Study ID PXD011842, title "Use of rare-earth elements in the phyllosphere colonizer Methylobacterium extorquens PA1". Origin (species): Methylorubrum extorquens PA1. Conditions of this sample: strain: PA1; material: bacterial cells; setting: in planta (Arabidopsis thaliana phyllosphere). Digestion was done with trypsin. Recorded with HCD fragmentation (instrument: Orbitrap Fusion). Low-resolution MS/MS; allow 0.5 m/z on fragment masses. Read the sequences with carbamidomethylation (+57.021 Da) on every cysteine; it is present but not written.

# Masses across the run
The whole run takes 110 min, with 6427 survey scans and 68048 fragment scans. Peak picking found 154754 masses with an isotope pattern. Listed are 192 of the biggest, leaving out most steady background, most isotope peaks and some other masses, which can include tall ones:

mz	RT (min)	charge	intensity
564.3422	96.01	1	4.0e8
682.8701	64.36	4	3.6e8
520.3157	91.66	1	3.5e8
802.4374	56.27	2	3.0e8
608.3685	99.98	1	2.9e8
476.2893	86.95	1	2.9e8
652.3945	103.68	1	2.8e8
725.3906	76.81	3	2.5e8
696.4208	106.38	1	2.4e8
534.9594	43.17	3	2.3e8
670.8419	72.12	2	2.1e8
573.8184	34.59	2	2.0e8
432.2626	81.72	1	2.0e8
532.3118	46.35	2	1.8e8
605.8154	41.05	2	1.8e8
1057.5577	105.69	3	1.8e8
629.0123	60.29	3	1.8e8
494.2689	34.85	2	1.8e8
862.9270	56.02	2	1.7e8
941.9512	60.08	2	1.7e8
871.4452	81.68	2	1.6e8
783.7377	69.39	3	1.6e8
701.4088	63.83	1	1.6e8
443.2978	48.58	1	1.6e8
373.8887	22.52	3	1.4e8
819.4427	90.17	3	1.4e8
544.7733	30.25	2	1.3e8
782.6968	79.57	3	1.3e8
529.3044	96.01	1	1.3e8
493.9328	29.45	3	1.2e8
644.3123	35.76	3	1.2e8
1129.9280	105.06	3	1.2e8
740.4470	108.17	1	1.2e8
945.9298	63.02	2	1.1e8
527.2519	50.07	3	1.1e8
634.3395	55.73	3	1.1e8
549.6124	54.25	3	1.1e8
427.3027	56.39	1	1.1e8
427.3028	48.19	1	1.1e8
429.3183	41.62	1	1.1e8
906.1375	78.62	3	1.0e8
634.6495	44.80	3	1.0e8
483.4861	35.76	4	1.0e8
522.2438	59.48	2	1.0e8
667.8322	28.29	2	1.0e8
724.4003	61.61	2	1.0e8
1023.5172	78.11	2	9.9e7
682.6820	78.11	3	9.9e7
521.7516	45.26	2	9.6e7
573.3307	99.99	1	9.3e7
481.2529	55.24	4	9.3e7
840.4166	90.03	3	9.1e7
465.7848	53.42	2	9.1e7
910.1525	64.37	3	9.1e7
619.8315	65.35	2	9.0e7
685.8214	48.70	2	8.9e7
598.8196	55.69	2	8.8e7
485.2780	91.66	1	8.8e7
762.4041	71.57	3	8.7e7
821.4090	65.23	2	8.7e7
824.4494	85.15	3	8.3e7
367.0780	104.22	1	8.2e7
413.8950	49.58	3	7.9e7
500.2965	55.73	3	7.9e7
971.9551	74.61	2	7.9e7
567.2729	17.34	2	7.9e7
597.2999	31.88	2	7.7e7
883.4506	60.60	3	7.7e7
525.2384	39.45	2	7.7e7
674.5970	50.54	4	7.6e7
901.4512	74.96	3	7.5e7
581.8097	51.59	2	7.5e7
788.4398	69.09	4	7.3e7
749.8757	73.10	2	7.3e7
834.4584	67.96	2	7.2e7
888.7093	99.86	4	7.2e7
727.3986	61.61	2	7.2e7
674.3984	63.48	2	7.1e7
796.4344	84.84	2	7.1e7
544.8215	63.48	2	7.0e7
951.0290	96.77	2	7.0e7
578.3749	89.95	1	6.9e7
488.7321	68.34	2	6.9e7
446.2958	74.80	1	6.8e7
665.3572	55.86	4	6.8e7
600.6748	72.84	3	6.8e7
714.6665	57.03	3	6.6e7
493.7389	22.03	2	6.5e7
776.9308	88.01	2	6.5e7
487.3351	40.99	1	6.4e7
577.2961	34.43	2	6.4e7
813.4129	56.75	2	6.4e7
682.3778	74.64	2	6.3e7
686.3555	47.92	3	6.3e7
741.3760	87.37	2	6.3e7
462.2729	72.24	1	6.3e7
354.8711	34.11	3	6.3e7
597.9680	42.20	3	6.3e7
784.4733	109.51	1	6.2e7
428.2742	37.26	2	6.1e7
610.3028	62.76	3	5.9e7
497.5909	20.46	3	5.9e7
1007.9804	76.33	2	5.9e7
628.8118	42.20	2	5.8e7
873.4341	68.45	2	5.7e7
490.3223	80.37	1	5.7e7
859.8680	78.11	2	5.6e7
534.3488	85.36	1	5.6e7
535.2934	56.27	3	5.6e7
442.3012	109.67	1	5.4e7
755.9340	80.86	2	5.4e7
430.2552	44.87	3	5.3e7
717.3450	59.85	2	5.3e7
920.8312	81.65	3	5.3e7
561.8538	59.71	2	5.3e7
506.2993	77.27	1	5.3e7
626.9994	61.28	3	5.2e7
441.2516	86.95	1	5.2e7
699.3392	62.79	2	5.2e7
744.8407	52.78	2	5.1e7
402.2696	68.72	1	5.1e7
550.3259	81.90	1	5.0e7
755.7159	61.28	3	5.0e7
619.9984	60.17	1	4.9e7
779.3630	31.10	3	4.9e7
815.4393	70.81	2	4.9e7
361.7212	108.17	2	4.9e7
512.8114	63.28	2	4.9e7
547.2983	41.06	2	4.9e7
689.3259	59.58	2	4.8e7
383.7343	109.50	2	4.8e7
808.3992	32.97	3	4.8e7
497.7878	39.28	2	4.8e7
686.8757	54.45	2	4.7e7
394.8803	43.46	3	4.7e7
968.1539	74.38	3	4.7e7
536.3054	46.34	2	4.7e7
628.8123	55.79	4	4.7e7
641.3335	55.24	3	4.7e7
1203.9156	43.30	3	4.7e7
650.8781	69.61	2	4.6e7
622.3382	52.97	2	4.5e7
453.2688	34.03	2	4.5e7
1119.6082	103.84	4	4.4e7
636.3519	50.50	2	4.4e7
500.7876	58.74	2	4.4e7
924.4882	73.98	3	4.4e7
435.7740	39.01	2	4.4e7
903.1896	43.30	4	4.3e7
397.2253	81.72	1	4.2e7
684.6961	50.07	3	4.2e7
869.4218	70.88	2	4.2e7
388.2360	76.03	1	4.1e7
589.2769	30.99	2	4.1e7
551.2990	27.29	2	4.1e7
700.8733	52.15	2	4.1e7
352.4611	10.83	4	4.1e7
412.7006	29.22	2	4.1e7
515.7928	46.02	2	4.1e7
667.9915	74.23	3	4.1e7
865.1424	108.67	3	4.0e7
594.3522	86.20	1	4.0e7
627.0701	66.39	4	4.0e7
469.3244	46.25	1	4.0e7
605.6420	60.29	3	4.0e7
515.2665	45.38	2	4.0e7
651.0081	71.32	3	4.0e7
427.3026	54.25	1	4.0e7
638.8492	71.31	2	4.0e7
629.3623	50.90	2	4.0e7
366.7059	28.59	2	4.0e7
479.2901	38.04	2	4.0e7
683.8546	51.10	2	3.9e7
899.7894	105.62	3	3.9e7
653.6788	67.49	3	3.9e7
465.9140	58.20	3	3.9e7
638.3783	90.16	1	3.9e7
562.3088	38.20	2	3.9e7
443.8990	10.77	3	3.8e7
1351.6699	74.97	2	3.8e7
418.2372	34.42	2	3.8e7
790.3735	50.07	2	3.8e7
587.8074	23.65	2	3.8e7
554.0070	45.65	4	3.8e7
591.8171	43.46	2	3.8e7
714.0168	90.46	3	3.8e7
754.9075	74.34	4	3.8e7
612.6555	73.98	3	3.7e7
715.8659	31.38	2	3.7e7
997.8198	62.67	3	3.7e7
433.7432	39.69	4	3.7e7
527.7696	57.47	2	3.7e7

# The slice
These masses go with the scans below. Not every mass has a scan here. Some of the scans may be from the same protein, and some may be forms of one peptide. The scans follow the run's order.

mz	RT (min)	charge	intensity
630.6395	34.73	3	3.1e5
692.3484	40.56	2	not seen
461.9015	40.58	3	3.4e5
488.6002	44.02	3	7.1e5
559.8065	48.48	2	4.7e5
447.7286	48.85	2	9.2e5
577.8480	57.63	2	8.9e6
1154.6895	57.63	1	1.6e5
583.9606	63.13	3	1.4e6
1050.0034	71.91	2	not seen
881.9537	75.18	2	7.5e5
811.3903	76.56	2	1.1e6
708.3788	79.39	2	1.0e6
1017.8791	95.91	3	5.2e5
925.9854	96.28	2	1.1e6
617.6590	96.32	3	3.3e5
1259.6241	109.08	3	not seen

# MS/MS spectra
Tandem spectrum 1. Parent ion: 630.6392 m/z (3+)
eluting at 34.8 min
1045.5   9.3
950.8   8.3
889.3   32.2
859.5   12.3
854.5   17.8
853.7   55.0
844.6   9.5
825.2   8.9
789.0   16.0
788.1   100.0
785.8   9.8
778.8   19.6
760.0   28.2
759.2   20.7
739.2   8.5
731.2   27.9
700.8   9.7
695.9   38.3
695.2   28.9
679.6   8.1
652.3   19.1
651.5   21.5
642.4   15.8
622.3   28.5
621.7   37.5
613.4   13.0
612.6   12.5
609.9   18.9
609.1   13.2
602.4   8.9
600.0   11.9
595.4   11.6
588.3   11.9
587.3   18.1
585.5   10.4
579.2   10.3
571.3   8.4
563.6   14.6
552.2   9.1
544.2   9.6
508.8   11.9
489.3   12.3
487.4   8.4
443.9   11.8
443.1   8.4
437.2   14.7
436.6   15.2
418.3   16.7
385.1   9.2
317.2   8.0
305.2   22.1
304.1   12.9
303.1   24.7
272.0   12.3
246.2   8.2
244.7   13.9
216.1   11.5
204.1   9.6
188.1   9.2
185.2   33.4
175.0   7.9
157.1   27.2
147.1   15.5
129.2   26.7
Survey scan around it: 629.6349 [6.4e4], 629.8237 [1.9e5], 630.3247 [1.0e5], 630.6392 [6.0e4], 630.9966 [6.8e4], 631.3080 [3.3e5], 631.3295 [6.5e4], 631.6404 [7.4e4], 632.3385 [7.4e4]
Peak annotations:
788.1,y17++
853.7,y18++
185.2,b2
889.3,y19++
731.2,y15++
157.1,a2
129.2,y1-H2O
303.1,y3
759.2,b10 or y16++
652.3,y13++
418.3,y4
147.1,y1
246.2,y2
Suggested sequence: IAMGGASGGGDEAREIN[+0.9840]GVK, good
Protein: Alanine--tRNA ligase (alaS, A9W5Y4, Methylorubrum extorquens)

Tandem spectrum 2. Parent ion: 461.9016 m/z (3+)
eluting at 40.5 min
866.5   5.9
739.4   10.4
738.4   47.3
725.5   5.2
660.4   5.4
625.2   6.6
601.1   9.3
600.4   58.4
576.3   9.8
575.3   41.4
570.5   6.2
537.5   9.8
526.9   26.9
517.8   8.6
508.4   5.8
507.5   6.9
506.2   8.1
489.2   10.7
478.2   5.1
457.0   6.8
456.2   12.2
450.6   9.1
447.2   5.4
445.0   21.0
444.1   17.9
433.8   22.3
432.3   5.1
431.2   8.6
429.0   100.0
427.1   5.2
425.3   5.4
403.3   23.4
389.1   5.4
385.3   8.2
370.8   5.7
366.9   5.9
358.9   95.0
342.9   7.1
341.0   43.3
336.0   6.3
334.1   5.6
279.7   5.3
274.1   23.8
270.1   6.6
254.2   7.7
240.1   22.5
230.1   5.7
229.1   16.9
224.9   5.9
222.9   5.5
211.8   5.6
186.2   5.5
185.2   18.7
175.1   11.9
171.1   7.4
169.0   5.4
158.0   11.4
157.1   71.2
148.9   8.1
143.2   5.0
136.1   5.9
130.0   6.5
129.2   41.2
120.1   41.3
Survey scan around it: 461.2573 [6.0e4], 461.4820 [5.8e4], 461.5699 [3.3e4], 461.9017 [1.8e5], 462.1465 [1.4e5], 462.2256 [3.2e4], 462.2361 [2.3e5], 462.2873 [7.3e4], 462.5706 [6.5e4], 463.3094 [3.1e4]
Peak annotations:
157.1,a2 or y1-H2O
600.4,y10++
738.4,y6
575.3,y5
120.1,immonium F
526.9,y9++
274.1,y2
403.3,y3
433.8,y7++ or b8++
185.2,b2
456.2,parent-H2O+++
175.1,y1
739.4,y6 M+1
576.3,y5 M+1
385.3,y3-H2O
136.1,immonium Y
389.1,b4
Suggested sequence: ALFGEKYGDEVR, firm
Protein: Alanine--tRNA ligase (alaS, A9W5Y4, Methylorubrum extorquens)

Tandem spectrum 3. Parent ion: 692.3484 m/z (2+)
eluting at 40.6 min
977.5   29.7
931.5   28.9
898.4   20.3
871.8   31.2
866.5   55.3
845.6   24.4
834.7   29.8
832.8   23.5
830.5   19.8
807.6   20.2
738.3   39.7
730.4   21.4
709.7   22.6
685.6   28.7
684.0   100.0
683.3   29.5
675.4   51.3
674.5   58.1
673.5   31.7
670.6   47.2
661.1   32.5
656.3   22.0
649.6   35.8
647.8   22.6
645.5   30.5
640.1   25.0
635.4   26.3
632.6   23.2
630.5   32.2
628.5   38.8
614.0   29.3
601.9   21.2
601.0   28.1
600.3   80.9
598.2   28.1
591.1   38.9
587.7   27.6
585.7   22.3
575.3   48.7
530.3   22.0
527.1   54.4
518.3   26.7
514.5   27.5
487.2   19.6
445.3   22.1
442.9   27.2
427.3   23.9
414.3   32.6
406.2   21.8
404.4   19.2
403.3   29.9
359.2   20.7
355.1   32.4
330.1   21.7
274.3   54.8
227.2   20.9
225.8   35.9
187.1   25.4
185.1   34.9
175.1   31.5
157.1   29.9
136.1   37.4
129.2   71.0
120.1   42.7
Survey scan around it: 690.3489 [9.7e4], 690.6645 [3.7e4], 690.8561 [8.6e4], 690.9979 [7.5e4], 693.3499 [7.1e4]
Same neutral mass as scan 2, at another charge and at about the same time. The peaks in common include scan 2's b2, y1, y2, y3, y5, y6, y9++ and y10++.
Peak annotations:
600.3,y10++
866.5,y7
274.3,y2
527.1,y9++
575.3,y5
120.1,immonium F
738.3,y6
136.1,immonium Y
185.1,b2
175.1,y1
157.1,a2 or y1-H2O
403.3,y3
977.5,y8-H2O
683.3,parent-H2O++
518.3,y4 or b5
Suggested sequence: ALFGEKYGDEVR, firm
Protein: Alanine--tRNA ligase (alaS, A9W5Y4, Methylorubrum extorquens)

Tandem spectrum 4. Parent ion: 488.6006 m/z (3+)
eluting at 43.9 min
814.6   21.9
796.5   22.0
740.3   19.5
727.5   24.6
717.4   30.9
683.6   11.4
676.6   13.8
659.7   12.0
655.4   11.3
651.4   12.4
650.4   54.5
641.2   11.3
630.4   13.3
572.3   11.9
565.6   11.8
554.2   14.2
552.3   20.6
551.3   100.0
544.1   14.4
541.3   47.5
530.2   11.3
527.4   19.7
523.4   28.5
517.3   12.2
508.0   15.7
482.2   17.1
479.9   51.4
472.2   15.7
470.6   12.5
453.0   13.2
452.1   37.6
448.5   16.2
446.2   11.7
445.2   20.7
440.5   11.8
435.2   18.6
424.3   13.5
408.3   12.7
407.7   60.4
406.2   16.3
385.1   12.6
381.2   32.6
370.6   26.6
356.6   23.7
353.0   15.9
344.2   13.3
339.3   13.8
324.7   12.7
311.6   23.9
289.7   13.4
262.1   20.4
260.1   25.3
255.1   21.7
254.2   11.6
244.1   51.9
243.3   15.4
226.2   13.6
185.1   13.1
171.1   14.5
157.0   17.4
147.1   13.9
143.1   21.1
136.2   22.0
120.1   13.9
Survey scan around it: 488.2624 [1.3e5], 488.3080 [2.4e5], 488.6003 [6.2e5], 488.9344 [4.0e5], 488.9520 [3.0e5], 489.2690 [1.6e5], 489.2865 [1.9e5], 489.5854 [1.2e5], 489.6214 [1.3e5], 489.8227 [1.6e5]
Peak annotations:
551.3,b6
407.7,y8++
650.4,b7
244.1,b3 or y2
452.1,b5
381.2,b4
717.4,y7
552.3,b6 M+1
147.1,y1
226.2,y2-H2O
630.4,y6
453.0,b5 M+1
651.4,b7 M+1
Suggested sequence: DAGHAVVPSSSLVPK, firm
Protein: Alanine--tRNA ligase (alaS, A9W5Y4, Methylorubrum extorquens)

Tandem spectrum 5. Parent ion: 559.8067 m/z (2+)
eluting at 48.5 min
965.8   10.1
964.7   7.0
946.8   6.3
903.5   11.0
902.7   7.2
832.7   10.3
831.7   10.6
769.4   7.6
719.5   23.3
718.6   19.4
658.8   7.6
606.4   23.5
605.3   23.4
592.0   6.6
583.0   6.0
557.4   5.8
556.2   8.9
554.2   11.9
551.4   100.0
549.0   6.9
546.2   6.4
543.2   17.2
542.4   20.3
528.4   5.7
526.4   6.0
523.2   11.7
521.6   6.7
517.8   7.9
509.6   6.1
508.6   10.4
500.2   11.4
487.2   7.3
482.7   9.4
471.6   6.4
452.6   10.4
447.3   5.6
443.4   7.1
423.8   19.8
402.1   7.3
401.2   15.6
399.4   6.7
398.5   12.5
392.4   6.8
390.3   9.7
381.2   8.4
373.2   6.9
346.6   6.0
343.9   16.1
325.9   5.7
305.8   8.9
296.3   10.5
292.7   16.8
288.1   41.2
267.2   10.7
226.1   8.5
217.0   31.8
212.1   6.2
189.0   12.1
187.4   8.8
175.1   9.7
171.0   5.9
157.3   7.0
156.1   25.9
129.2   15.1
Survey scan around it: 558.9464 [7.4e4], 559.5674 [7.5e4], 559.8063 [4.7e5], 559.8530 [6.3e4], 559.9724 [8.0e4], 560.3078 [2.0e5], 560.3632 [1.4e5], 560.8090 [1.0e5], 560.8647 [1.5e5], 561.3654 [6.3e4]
Peak annotations:
288.1,y2 or b3
217.0,b2
605.3,y5
718.6,y6
401.2,b4
189.0,a2
831.7,y7
175.1,y1
902.7,y8
373.2,a4
Suggested sequence: SEALISETLR, firm
Protein: Alanine--tRNA ligase (alaS, A9W5Y4, Methylorubrum extorquens)

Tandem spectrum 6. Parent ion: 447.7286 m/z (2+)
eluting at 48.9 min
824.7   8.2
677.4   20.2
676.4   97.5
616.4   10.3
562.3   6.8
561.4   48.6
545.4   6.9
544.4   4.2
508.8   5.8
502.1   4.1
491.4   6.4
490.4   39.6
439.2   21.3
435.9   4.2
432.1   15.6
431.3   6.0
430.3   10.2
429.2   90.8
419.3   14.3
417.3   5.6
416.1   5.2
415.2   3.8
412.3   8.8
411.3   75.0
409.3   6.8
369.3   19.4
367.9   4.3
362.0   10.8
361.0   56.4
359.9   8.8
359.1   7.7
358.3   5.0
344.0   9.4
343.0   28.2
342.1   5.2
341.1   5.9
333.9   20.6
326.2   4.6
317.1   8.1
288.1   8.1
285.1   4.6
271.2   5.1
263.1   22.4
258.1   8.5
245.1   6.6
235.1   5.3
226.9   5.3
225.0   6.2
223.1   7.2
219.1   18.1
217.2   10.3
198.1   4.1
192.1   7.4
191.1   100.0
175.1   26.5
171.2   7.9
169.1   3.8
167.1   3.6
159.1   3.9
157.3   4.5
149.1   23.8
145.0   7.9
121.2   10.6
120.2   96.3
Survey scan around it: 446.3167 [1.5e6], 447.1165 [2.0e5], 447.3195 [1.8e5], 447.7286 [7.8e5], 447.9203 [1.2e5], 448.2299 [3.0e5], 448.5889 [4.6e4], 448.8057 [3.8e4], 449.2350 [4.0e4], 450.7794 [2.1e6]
Peak annotations:
191.1,a2
676.4,y6
120.2,immonium F
561.4,y5
490.4,y4
175.1,y1
677.4,y6 M+1
219.1,b2
419.3,y3
317.1,b3-NH3
288.1,y2
562.3,y5 M+1
491.4,y4 M+1
271.2,y2-NH3
544.4,y5-NH3
Suggested sequence: AFDAAMLR, firm
Protein: Alanine--tRNA ligase (alaS, A9W5Y4, Methylorubrum extorquens)

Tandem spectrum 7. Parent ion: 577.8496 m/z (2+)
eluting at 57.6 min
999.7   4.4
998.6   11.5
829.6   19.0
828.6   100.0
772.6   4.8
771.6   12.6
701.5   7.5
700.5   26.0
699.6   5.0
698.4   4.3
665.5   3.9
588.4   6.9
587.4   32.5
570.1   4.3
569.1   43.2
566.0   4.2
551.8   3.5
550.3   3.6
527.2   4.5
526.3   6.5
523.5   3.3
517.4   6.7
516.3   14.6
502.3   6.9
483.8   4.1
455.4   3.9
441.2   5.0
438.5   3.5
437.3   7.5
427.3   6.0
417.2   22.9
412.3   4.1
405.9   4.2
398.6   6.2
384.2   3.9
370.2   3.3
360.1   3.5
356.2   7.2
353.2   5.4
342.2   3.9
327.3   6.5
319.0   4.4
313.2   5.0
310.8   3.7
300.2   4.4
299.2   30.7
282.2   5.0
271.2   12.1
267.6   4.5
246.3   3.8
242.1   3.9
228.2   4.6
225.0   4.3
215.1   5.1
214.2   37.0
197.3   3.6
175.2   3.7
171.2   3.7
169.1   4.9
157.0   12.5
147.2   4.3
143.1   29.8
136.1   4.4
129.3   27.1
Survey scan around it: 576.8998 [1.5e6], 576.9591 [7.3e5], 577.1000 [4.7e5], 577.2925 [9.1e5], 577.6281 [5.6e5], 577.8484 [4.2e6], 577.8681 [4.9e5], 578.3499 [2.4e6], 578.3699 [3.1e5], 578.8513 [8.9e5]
Peak annotations:
828.6,y9
569.1,parent-H2O++
214.2,b3
587.4,y6
299.2,a4
129.3,a2 or y1-H2O
700.5,y7
417.2,y4
829.6,y9 M+1
516.3,y5
771.6,y8
157.0,b2
998.6,y11
701.5,y7 M+1
437.3,b6-H2O
356.2,a5
588.4,y6 M+1
517.4,y5 M+1
327.3,b4
427.3,a6
772.6,y8 M+1
228.2,y2-H2O
999.7,y11 M+1
147.2,y1
455.4,b6
384.2,b5
246.3,y2
550.3,b7-H2O
Suggested sequence: GVGIGALAVGNVK, firm
Protein: NAD(P)-dependent methylene tetrahydromethanopterin dehydrogenase (mtdB, A0A2N9ATT2, Methylorubrum extorquens)

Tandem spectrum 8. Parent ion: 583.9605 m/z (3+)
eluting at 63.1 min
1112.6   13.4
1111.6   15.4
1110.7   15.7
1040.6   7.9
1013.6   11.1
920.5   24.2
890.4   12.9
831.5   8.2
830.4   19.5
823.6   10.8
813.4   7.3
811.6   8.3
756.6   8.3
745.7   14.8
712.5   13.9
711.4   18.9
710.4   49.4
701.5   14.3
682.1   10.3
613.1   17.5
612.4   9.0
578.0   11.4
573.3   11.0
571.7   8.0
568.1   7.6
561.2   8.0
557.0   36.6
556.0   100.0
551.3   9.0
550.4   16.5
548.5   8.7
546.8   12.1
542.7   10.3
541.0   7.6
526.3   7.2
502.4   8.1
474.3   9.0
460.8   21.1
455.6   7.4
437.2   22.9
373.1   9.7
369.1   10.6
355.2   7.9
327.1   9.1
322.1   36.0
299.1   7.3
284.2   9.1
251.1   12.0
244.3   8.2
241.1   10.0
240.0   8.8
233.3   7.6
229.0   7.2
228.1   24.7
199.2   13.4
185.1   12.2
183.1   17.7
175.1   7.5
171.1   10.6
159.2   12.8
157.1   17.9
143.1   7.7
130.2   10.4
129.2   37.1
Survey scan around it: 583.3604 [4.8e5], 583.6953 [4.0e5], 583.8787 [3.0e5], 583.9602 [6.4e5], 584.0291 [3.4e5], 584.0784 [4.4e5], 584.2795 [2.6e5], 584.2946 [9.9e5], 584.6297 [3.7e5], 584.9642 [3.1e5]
Peak annotations:
710.4,y5
322.1,y2
920.5,y7
437.2,y3
460.8,y7++
830.4,b7
711.4,y5 M+1
157.1,y1-H2O
550.4,y4
701.5,b6
578.0,parent-H2O+++
573.3,b5
823.6,y6
373.1,b3
474.3,a4
811.6,y13++
831.5,b7 M+1
502.4,b4
355.2,b3-H2O
1040.6,b9
175.1,y1
813.4,b7-NH3
Suggested sequence: KMLEAQEPLCLDFR, firm
Protein: NAD(P)-dependent methylene tetrahydromethanopterin dehydrogenase (mtdB, A0A2N9ATT2, Methylorubrum extorquens)

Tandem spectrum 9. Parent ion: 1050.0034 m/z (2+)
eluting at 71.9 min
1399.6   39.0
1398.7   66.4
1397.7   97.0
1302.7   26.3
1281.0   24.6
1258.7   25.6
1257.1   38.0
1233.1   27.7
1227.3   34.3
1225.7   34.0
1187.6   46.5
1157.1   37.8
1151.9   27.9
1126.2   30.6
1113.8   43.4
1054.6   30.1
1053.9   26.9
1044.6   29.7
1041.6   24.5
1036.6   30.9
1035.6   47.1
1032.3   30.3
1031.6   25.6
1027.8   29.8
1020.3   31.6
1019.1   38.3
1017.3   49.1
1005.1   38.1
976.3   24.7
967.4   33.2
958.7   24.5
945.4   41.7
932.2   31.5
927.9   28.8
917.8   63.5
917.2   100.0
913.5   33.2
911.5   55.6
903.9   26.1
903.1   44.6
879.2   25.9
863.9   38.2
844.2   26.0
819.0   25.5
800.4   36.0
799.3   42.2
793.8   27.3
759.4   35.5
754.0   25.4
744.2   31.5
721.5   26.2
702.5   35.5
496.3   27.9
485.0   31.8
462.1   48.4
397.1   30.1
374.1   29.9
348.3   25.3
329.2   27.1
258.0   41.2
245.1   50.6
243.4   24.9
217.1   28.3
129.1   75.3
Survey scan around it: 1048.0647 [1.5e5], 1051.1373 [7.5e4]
Peak annotations:
1397.7,y11
129.1,y1-H2O
1398.7,y11 M+1
245.1,b2
1187.6,y9
799.3,b7 or y6
702.5,b6
374.1,b3
1027.8,y8
1044.6,a9
927.9,y15++
217.1,a2
496.3,y4
819.0,y13-H2O++
Suggested sequence: MLEAQEPLCLDFRDAYK, good
Protein: NAD(P)-dependent methylene tetrahydromethanopterin dehydrogenase (mtdB, A0A2N9ATT2, Methylorubrum extorquens)

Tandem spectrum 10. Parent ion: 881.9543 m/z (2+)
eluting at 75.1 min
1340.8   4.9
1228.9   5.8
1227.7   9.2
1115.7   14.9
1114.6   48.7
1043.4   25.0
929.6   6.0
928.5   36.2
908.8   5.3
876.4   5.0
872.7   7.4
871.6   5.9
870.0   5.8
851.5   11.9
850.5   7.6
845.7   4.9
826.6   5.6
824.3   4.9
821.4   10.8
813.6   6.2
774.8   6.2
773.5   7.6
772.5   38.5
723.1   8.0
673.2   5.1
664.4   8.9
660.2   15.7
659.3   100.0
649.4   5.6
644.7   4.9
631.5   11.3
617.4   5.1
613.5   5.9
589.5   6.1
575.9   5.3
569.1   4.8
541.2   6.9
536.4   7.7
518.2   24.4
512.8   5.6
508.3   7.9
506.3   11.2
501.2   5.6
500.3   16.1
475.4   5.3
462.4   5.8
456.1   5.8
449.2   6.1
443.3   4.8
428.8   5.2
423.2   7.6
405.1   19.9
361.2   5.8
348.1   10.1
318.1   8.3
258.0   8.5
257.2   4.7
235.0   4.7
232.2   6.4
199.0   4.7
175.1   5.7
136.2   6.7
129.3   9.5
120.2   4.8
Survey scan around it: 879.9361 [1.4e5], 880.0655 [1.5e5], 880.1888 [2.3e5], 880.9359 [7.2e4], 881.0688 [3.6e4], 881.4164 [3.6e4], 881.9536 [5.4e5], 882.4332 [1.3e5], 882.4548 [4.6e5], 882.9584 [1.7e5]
Peak annotations:
659.3,y6
1114.6,y11
772.5,y7
928.5,y9
1043.4,y10
518.2,b5-H2O
405.1,b4-H2O
660.2,y6 M+1
1115.7,y11 M+1
631.5,b6-H2O
1227.7,y12
508.3,a5
536.4,b5
773.5,y7 M+1
423.2,b4
232.2,y2
929.6,y9 M+1
871.6,y8
1228.9,y12 M+1
361.2,y3
175.1,y1
649.4,b6
475.4,y4
1340.8,y13
120.2,immonium F
Suggested sequence: STSFLIADGVLPSNEGR, firm
Protein: Alanine--tRNA ligase (alaS, A9W5Y4, Methylorubrum extorquens)

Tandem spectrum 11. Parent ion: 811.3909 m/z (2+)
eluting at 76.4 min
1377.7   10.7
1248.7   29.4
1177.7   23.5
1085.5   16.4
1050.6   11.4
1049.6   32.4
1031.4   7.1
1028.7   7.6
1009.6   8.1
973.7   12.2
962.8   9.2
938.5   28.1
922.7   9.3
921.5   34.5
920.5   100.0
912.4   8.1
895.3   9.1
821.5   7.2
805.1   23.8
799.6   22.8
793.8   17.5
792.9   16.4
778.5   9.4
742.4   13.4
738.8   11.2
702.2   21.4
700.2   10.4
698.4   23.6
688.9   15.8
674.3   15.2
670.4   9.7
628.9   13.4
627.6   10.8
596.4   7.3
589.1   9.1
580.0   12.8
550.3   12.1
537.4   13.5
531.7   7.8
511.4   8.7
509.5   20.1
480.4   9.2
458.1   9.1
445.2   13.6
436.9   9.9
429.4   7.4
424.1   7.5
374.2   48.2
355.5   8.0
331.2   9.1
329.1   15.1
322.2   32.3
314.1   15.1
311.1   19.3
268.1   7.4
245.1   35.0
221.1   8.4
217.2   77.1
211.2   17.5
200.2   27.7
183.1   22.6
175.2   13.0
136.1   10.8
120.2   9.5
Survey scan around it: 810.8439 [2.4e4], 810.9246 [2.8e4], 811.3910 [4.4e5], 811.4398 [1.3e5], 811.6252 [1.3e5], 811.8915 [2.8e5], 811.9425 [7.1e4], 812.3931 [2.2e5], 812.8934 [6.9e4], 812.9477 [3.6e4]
Relative to scan 8, this peptide measures about 128.09 Da lighter. The peaks in common include that scan's y1, y2, y4 and y7. Shifted by that mass: scan 8's b3 to 245.1 (b2 here), b4 to 374.2 (b3 here), b5 to 445.2 (b4 here), b7 to 702.2 (b6 here), b9 to 912.4 (b8 here).
Peak annotations:
920.5,y7
217.2,a2
374.2,b3
245.1,b2
921.5,y7 M+1
1049.6,y8
322.2,y2
1248.7,y10
1177.7,y9
799.6,b7
702.2,b6
445.2,b4
175.2,y1
550.3,y4
1050.6,y8 M+1
1377.7,y11
120.2,immonium F
912.4,b8
1031.4,y8-H2O
Suggested sequence: MLEAQEPLCLDFR, firm
Protein: NAD(P)-dependent methylene tetrahydromethanopterin dehydrogenase (mtdB, A0A2N9ATT2, Methylorubrum extorquens)

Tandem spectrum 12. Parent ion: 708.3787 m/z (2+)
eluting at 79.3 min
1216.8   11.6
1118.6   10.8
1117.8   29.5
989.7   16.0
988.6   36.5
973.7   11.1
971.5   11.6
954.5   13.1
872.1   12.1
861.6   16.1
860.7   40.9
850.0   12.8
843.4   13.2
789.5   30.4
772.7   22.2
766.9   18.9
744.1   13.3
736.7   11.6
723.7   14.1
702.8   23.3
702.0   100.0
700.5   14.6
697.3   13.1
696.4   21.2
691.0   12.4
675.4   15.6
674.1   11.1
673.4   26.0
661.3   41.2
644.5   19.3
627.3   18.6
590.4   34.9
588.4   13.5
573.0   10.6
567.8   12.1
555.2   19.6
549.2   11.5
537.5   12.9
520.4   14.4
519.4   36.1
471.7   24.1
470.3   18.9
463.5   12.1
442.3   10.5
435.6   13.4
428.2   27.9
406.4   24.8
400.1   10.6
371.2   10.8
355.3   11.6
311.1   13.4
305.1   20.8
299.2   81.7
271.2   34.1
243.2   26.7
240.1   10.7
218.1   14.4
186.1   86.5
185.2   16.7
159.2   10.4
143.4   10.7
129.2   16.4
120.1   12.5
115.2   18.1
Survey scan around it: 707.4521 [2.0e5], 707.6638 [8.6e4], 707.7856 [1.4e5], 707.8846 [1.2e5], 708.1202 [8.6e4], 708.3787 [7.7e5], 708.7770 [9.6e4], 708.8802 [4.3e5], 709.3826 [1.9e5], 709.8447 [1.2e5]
Peak annotations: -
Suggested sequence: no reliable match

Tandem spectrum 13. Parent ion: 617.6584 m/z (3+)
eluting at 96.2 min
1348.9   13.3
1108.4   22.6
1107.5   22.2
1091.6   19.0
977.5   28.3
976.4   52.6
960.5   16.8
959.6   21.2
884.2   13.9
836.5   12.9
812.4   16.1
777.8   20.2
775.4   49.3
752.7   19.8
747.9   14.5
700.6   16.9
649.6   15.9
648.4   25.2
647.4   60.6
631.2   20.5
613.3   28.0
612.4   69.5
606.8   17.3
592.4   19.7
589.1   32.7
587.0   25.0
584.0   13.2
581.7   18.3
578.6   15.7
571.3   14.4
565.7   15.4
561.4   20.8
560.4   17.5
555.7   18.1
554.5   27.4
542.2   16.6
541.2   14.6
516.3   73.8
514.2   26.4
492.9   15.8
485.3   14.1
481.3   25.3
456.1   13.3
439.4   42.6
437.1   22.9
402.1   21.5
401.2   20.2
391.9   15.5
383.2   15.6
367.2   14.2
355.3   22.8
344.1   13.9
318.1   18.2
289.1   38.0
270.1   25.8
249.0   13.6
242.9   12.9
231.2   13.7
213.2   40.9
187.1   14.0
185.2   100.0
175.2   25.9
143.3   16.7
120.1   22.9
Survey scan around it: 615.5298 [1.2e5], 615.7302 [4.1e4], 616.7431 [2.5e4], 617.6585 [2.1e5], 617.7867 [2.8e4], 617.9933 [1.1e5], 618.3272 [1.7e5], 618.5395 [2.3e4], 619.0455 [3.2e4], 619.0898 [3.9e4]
Peak annotations:
185.2,a2
516.3,y4
647.4,y5
976.4,y8
775.4,y6
213.2,b2
289.1,y2
977.5,y8 M+1
554.5,y9++
175.2,y1
270.1,b3
648.4,y5 M+1
120.1,immonium F
355.3,a4
1107.5,y9
402.1,y3
383.2,b4
Suggested sequence: VIGIFTLMSNQMNLNR, firm
Protein: Uncharacterized protein (KEC54_09160, A0AAX3WMQ6, Methylorubrum extorquens)

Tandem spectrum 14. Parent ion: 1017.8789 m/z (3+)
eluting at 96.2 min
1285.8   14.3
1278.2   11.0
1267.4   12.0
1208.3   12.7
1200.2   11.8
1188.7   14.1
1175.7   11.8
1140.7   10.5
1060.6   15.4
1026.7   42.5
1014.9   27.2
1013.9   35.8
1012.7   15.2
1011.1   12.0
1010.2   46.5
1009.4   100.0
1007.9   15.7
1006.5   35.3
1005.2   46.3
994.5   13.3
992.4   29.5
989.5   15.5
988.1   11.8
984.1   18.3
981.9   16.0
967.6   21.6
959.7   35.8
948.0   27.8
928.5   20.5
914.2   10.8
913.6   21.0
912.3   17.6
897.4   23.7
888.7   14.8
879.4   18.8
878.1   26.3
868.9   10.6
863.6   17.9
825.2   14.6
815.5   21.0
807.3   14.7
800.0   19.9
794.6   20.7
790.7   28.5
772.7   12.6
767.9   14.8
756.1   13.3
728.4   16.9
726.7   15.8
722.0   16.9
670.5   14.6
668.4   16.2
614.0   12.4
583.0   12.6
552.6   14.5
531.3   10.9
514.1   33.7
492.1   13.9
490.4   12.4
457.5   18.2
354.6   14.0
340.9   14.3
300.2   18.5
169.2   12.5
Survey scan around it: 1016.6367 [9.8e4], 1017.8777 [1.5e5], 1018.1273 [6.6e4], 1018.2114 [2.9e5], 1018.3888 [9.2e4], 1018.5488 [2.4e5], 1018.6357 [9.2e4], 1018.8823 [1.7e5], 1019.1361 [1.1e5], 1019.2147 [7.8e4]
Peak annotations:
1026.7,b10
959.7,y9
1013.9,y21++
514.1,b10++
790.7,b17++
878.1,y18++
913.6,b9 or y19++
457.5,b9++
726.7,b15++
1060.6,y10
888.7,y8
614.0,b12++
531.3,y5
Suggested sequence: RAAITDADVILSAGPAGVSILTAEDLESAPK, good
Protein: NAD(P)-dependent methylene tetrahydromethanopterin dehydrogenase (mtdB, A0A2N9ATT2, Methylorubrum extorquens)

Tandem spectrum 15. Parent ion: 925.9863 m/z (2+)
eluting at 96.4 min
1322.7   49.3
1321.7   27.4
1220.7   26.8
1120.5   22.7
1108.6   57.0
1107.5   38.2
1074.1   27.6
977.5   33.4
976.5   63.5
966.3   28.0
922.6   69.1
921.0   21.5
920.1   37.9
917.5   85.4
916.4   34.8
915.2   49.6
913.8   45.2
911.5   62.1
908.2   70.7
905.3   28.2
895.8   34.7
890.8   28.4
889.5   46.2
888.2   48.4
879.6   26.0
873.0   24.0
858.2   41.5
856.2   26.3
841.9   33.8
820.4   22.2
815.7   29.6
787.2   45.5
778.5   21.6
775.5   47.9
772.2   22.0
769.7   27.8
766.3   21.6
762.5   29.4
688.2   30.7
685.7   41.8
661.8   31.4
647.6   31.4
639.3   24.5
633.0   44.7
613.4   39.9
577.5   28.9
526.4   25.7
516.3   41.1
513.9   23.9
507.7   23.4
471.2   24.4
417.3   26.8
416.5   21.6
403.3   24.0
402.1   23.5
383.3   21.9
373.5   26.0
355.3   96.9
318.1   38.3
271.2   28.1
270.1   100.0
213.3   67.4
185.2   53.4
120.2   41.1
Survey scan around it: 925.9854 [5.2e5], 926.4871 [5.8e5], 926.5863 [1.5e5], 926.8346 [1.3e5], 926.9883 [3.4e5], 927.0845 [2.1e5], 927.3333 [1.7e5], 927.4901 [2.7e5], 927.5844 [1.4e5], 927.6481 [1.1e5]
The same neutral mass as scan 13, at another charge and at about the same time. Shared peaks include that scan's b2, b3, b4, y3, y4, y6, y8 and y9.
Peak annotations:
270.1,b3
213.3,b2
976.5,y8
185.2,a2
775.5,y6
889.5,y7
516.3,y4
120.2,immonium F
613.4,b6-H2O
1107.5,y9
977.5,y8 M+1
661.8,y11++
1321.7,y11
1220.7,y10
402.1,y3
820.4,y14++
383.3,b4
Suggested sequence: VIGIFTLMSNQMNLNR, firm
Protein: Uncharacterized protein (KEC54_09160, A0AAX3WMQ6, Methylorubrum extorquens)

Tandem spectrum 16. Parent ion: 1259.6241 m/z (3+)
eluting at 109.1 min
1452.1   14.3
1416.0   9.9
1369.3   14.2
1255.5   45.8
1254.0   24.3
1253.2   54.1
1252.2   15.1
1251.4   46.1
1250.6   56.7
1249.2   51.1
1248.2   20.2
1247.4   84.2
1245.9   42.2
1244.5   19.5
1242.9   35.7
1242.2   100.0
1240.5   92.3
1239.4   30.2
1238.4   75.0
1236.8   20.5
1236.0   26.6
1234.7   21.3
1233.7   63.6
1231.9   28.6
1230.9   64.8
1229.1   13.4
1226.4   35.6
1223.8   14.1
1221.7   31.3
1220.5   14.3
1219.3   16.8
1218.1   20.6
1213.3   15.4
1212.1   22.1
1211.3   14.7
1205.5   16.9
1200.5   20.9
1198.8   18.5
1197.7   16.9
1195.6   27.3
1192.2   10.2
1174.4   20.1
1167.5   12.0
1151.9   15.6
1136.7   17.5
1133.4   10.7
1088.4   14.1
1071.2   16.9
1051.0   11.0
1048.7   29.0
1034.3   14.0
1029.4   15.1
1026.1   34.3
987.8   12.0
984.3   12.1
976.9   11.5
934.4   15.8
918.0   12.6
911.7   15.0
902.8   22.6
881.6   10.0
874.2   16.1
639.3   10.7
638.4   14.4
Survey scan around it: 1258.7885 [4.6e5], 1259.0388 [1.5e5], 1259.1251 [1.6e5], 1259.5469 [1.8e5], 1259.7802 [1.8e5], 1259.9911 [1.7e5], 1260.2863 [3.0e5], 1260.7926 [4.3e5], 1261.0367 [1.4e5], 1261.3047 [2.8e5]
Peak annotations: -
Suggested sequence: no peptide assigned

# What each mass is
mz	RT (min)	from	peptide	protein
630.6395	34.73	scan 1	IAMGGASGGGDEAREIN[+0.9840]GVK	alaS
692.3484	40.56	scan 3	ALFGEKYGDEVR	alaS
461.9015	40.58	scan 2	ALFGEKYGDEVR	alaS
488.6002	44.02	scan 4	DAGHAVVPSSSLVPK	alaS
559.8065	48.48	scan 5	SEALISETLR	alaS
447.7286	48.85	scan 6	AFDAAMLR	alaS
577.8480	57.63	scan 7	GVGIGALAVGNVK	mtdB
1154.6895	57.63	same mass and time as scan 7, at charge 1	GVGIGALAVGNVK	mtdB
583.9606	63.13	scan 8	KMLEAQEPLCLDFR	mtdB
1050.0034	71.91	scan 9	MLEAQEPLCLDFRDAYK	mtdB
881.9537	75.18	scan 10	STSFLIADGVLPSNEGR	alaS
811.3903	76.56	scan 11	MLEAQEPLCLDFR	mtdB
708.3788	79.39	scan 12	unknown	-
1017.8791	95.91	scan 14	RAAITDADVILSAGPAGVSILTAEDLESAPK	mtdB
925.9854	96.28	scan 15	VIGIFTLMSNQMNLNR	Uncharacterized protein (A0AAX3WMQ6)
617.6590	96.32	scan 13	VIGIFTLMSNQMNLNR	Uncharacterized protein (A0AAX3WMQ6)
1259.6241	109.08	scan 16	unknown	-

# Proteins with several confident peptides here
- Scans 1, 2, 3, 4, 5, 6 and 10: 6 peptides of Alanine--tRNA ligase (alaS, A9W5Y4, Methylorubrum extorquens). These scans cover residues 17-31, 282-298, 344-353, 417-424, 643-654 and 768-787 of its 891 residues.
- Scans 7, 8, 9, 11 and 14: 5 peptides of NAD(P)-dependent methylene tetrahydromethanopterin dehydrogenase (mtdB, A0A2N9ATT2, Methylorubrum extorquens). These scans cover residues 189-219, 251-263 and 273-290 of its 297 residues.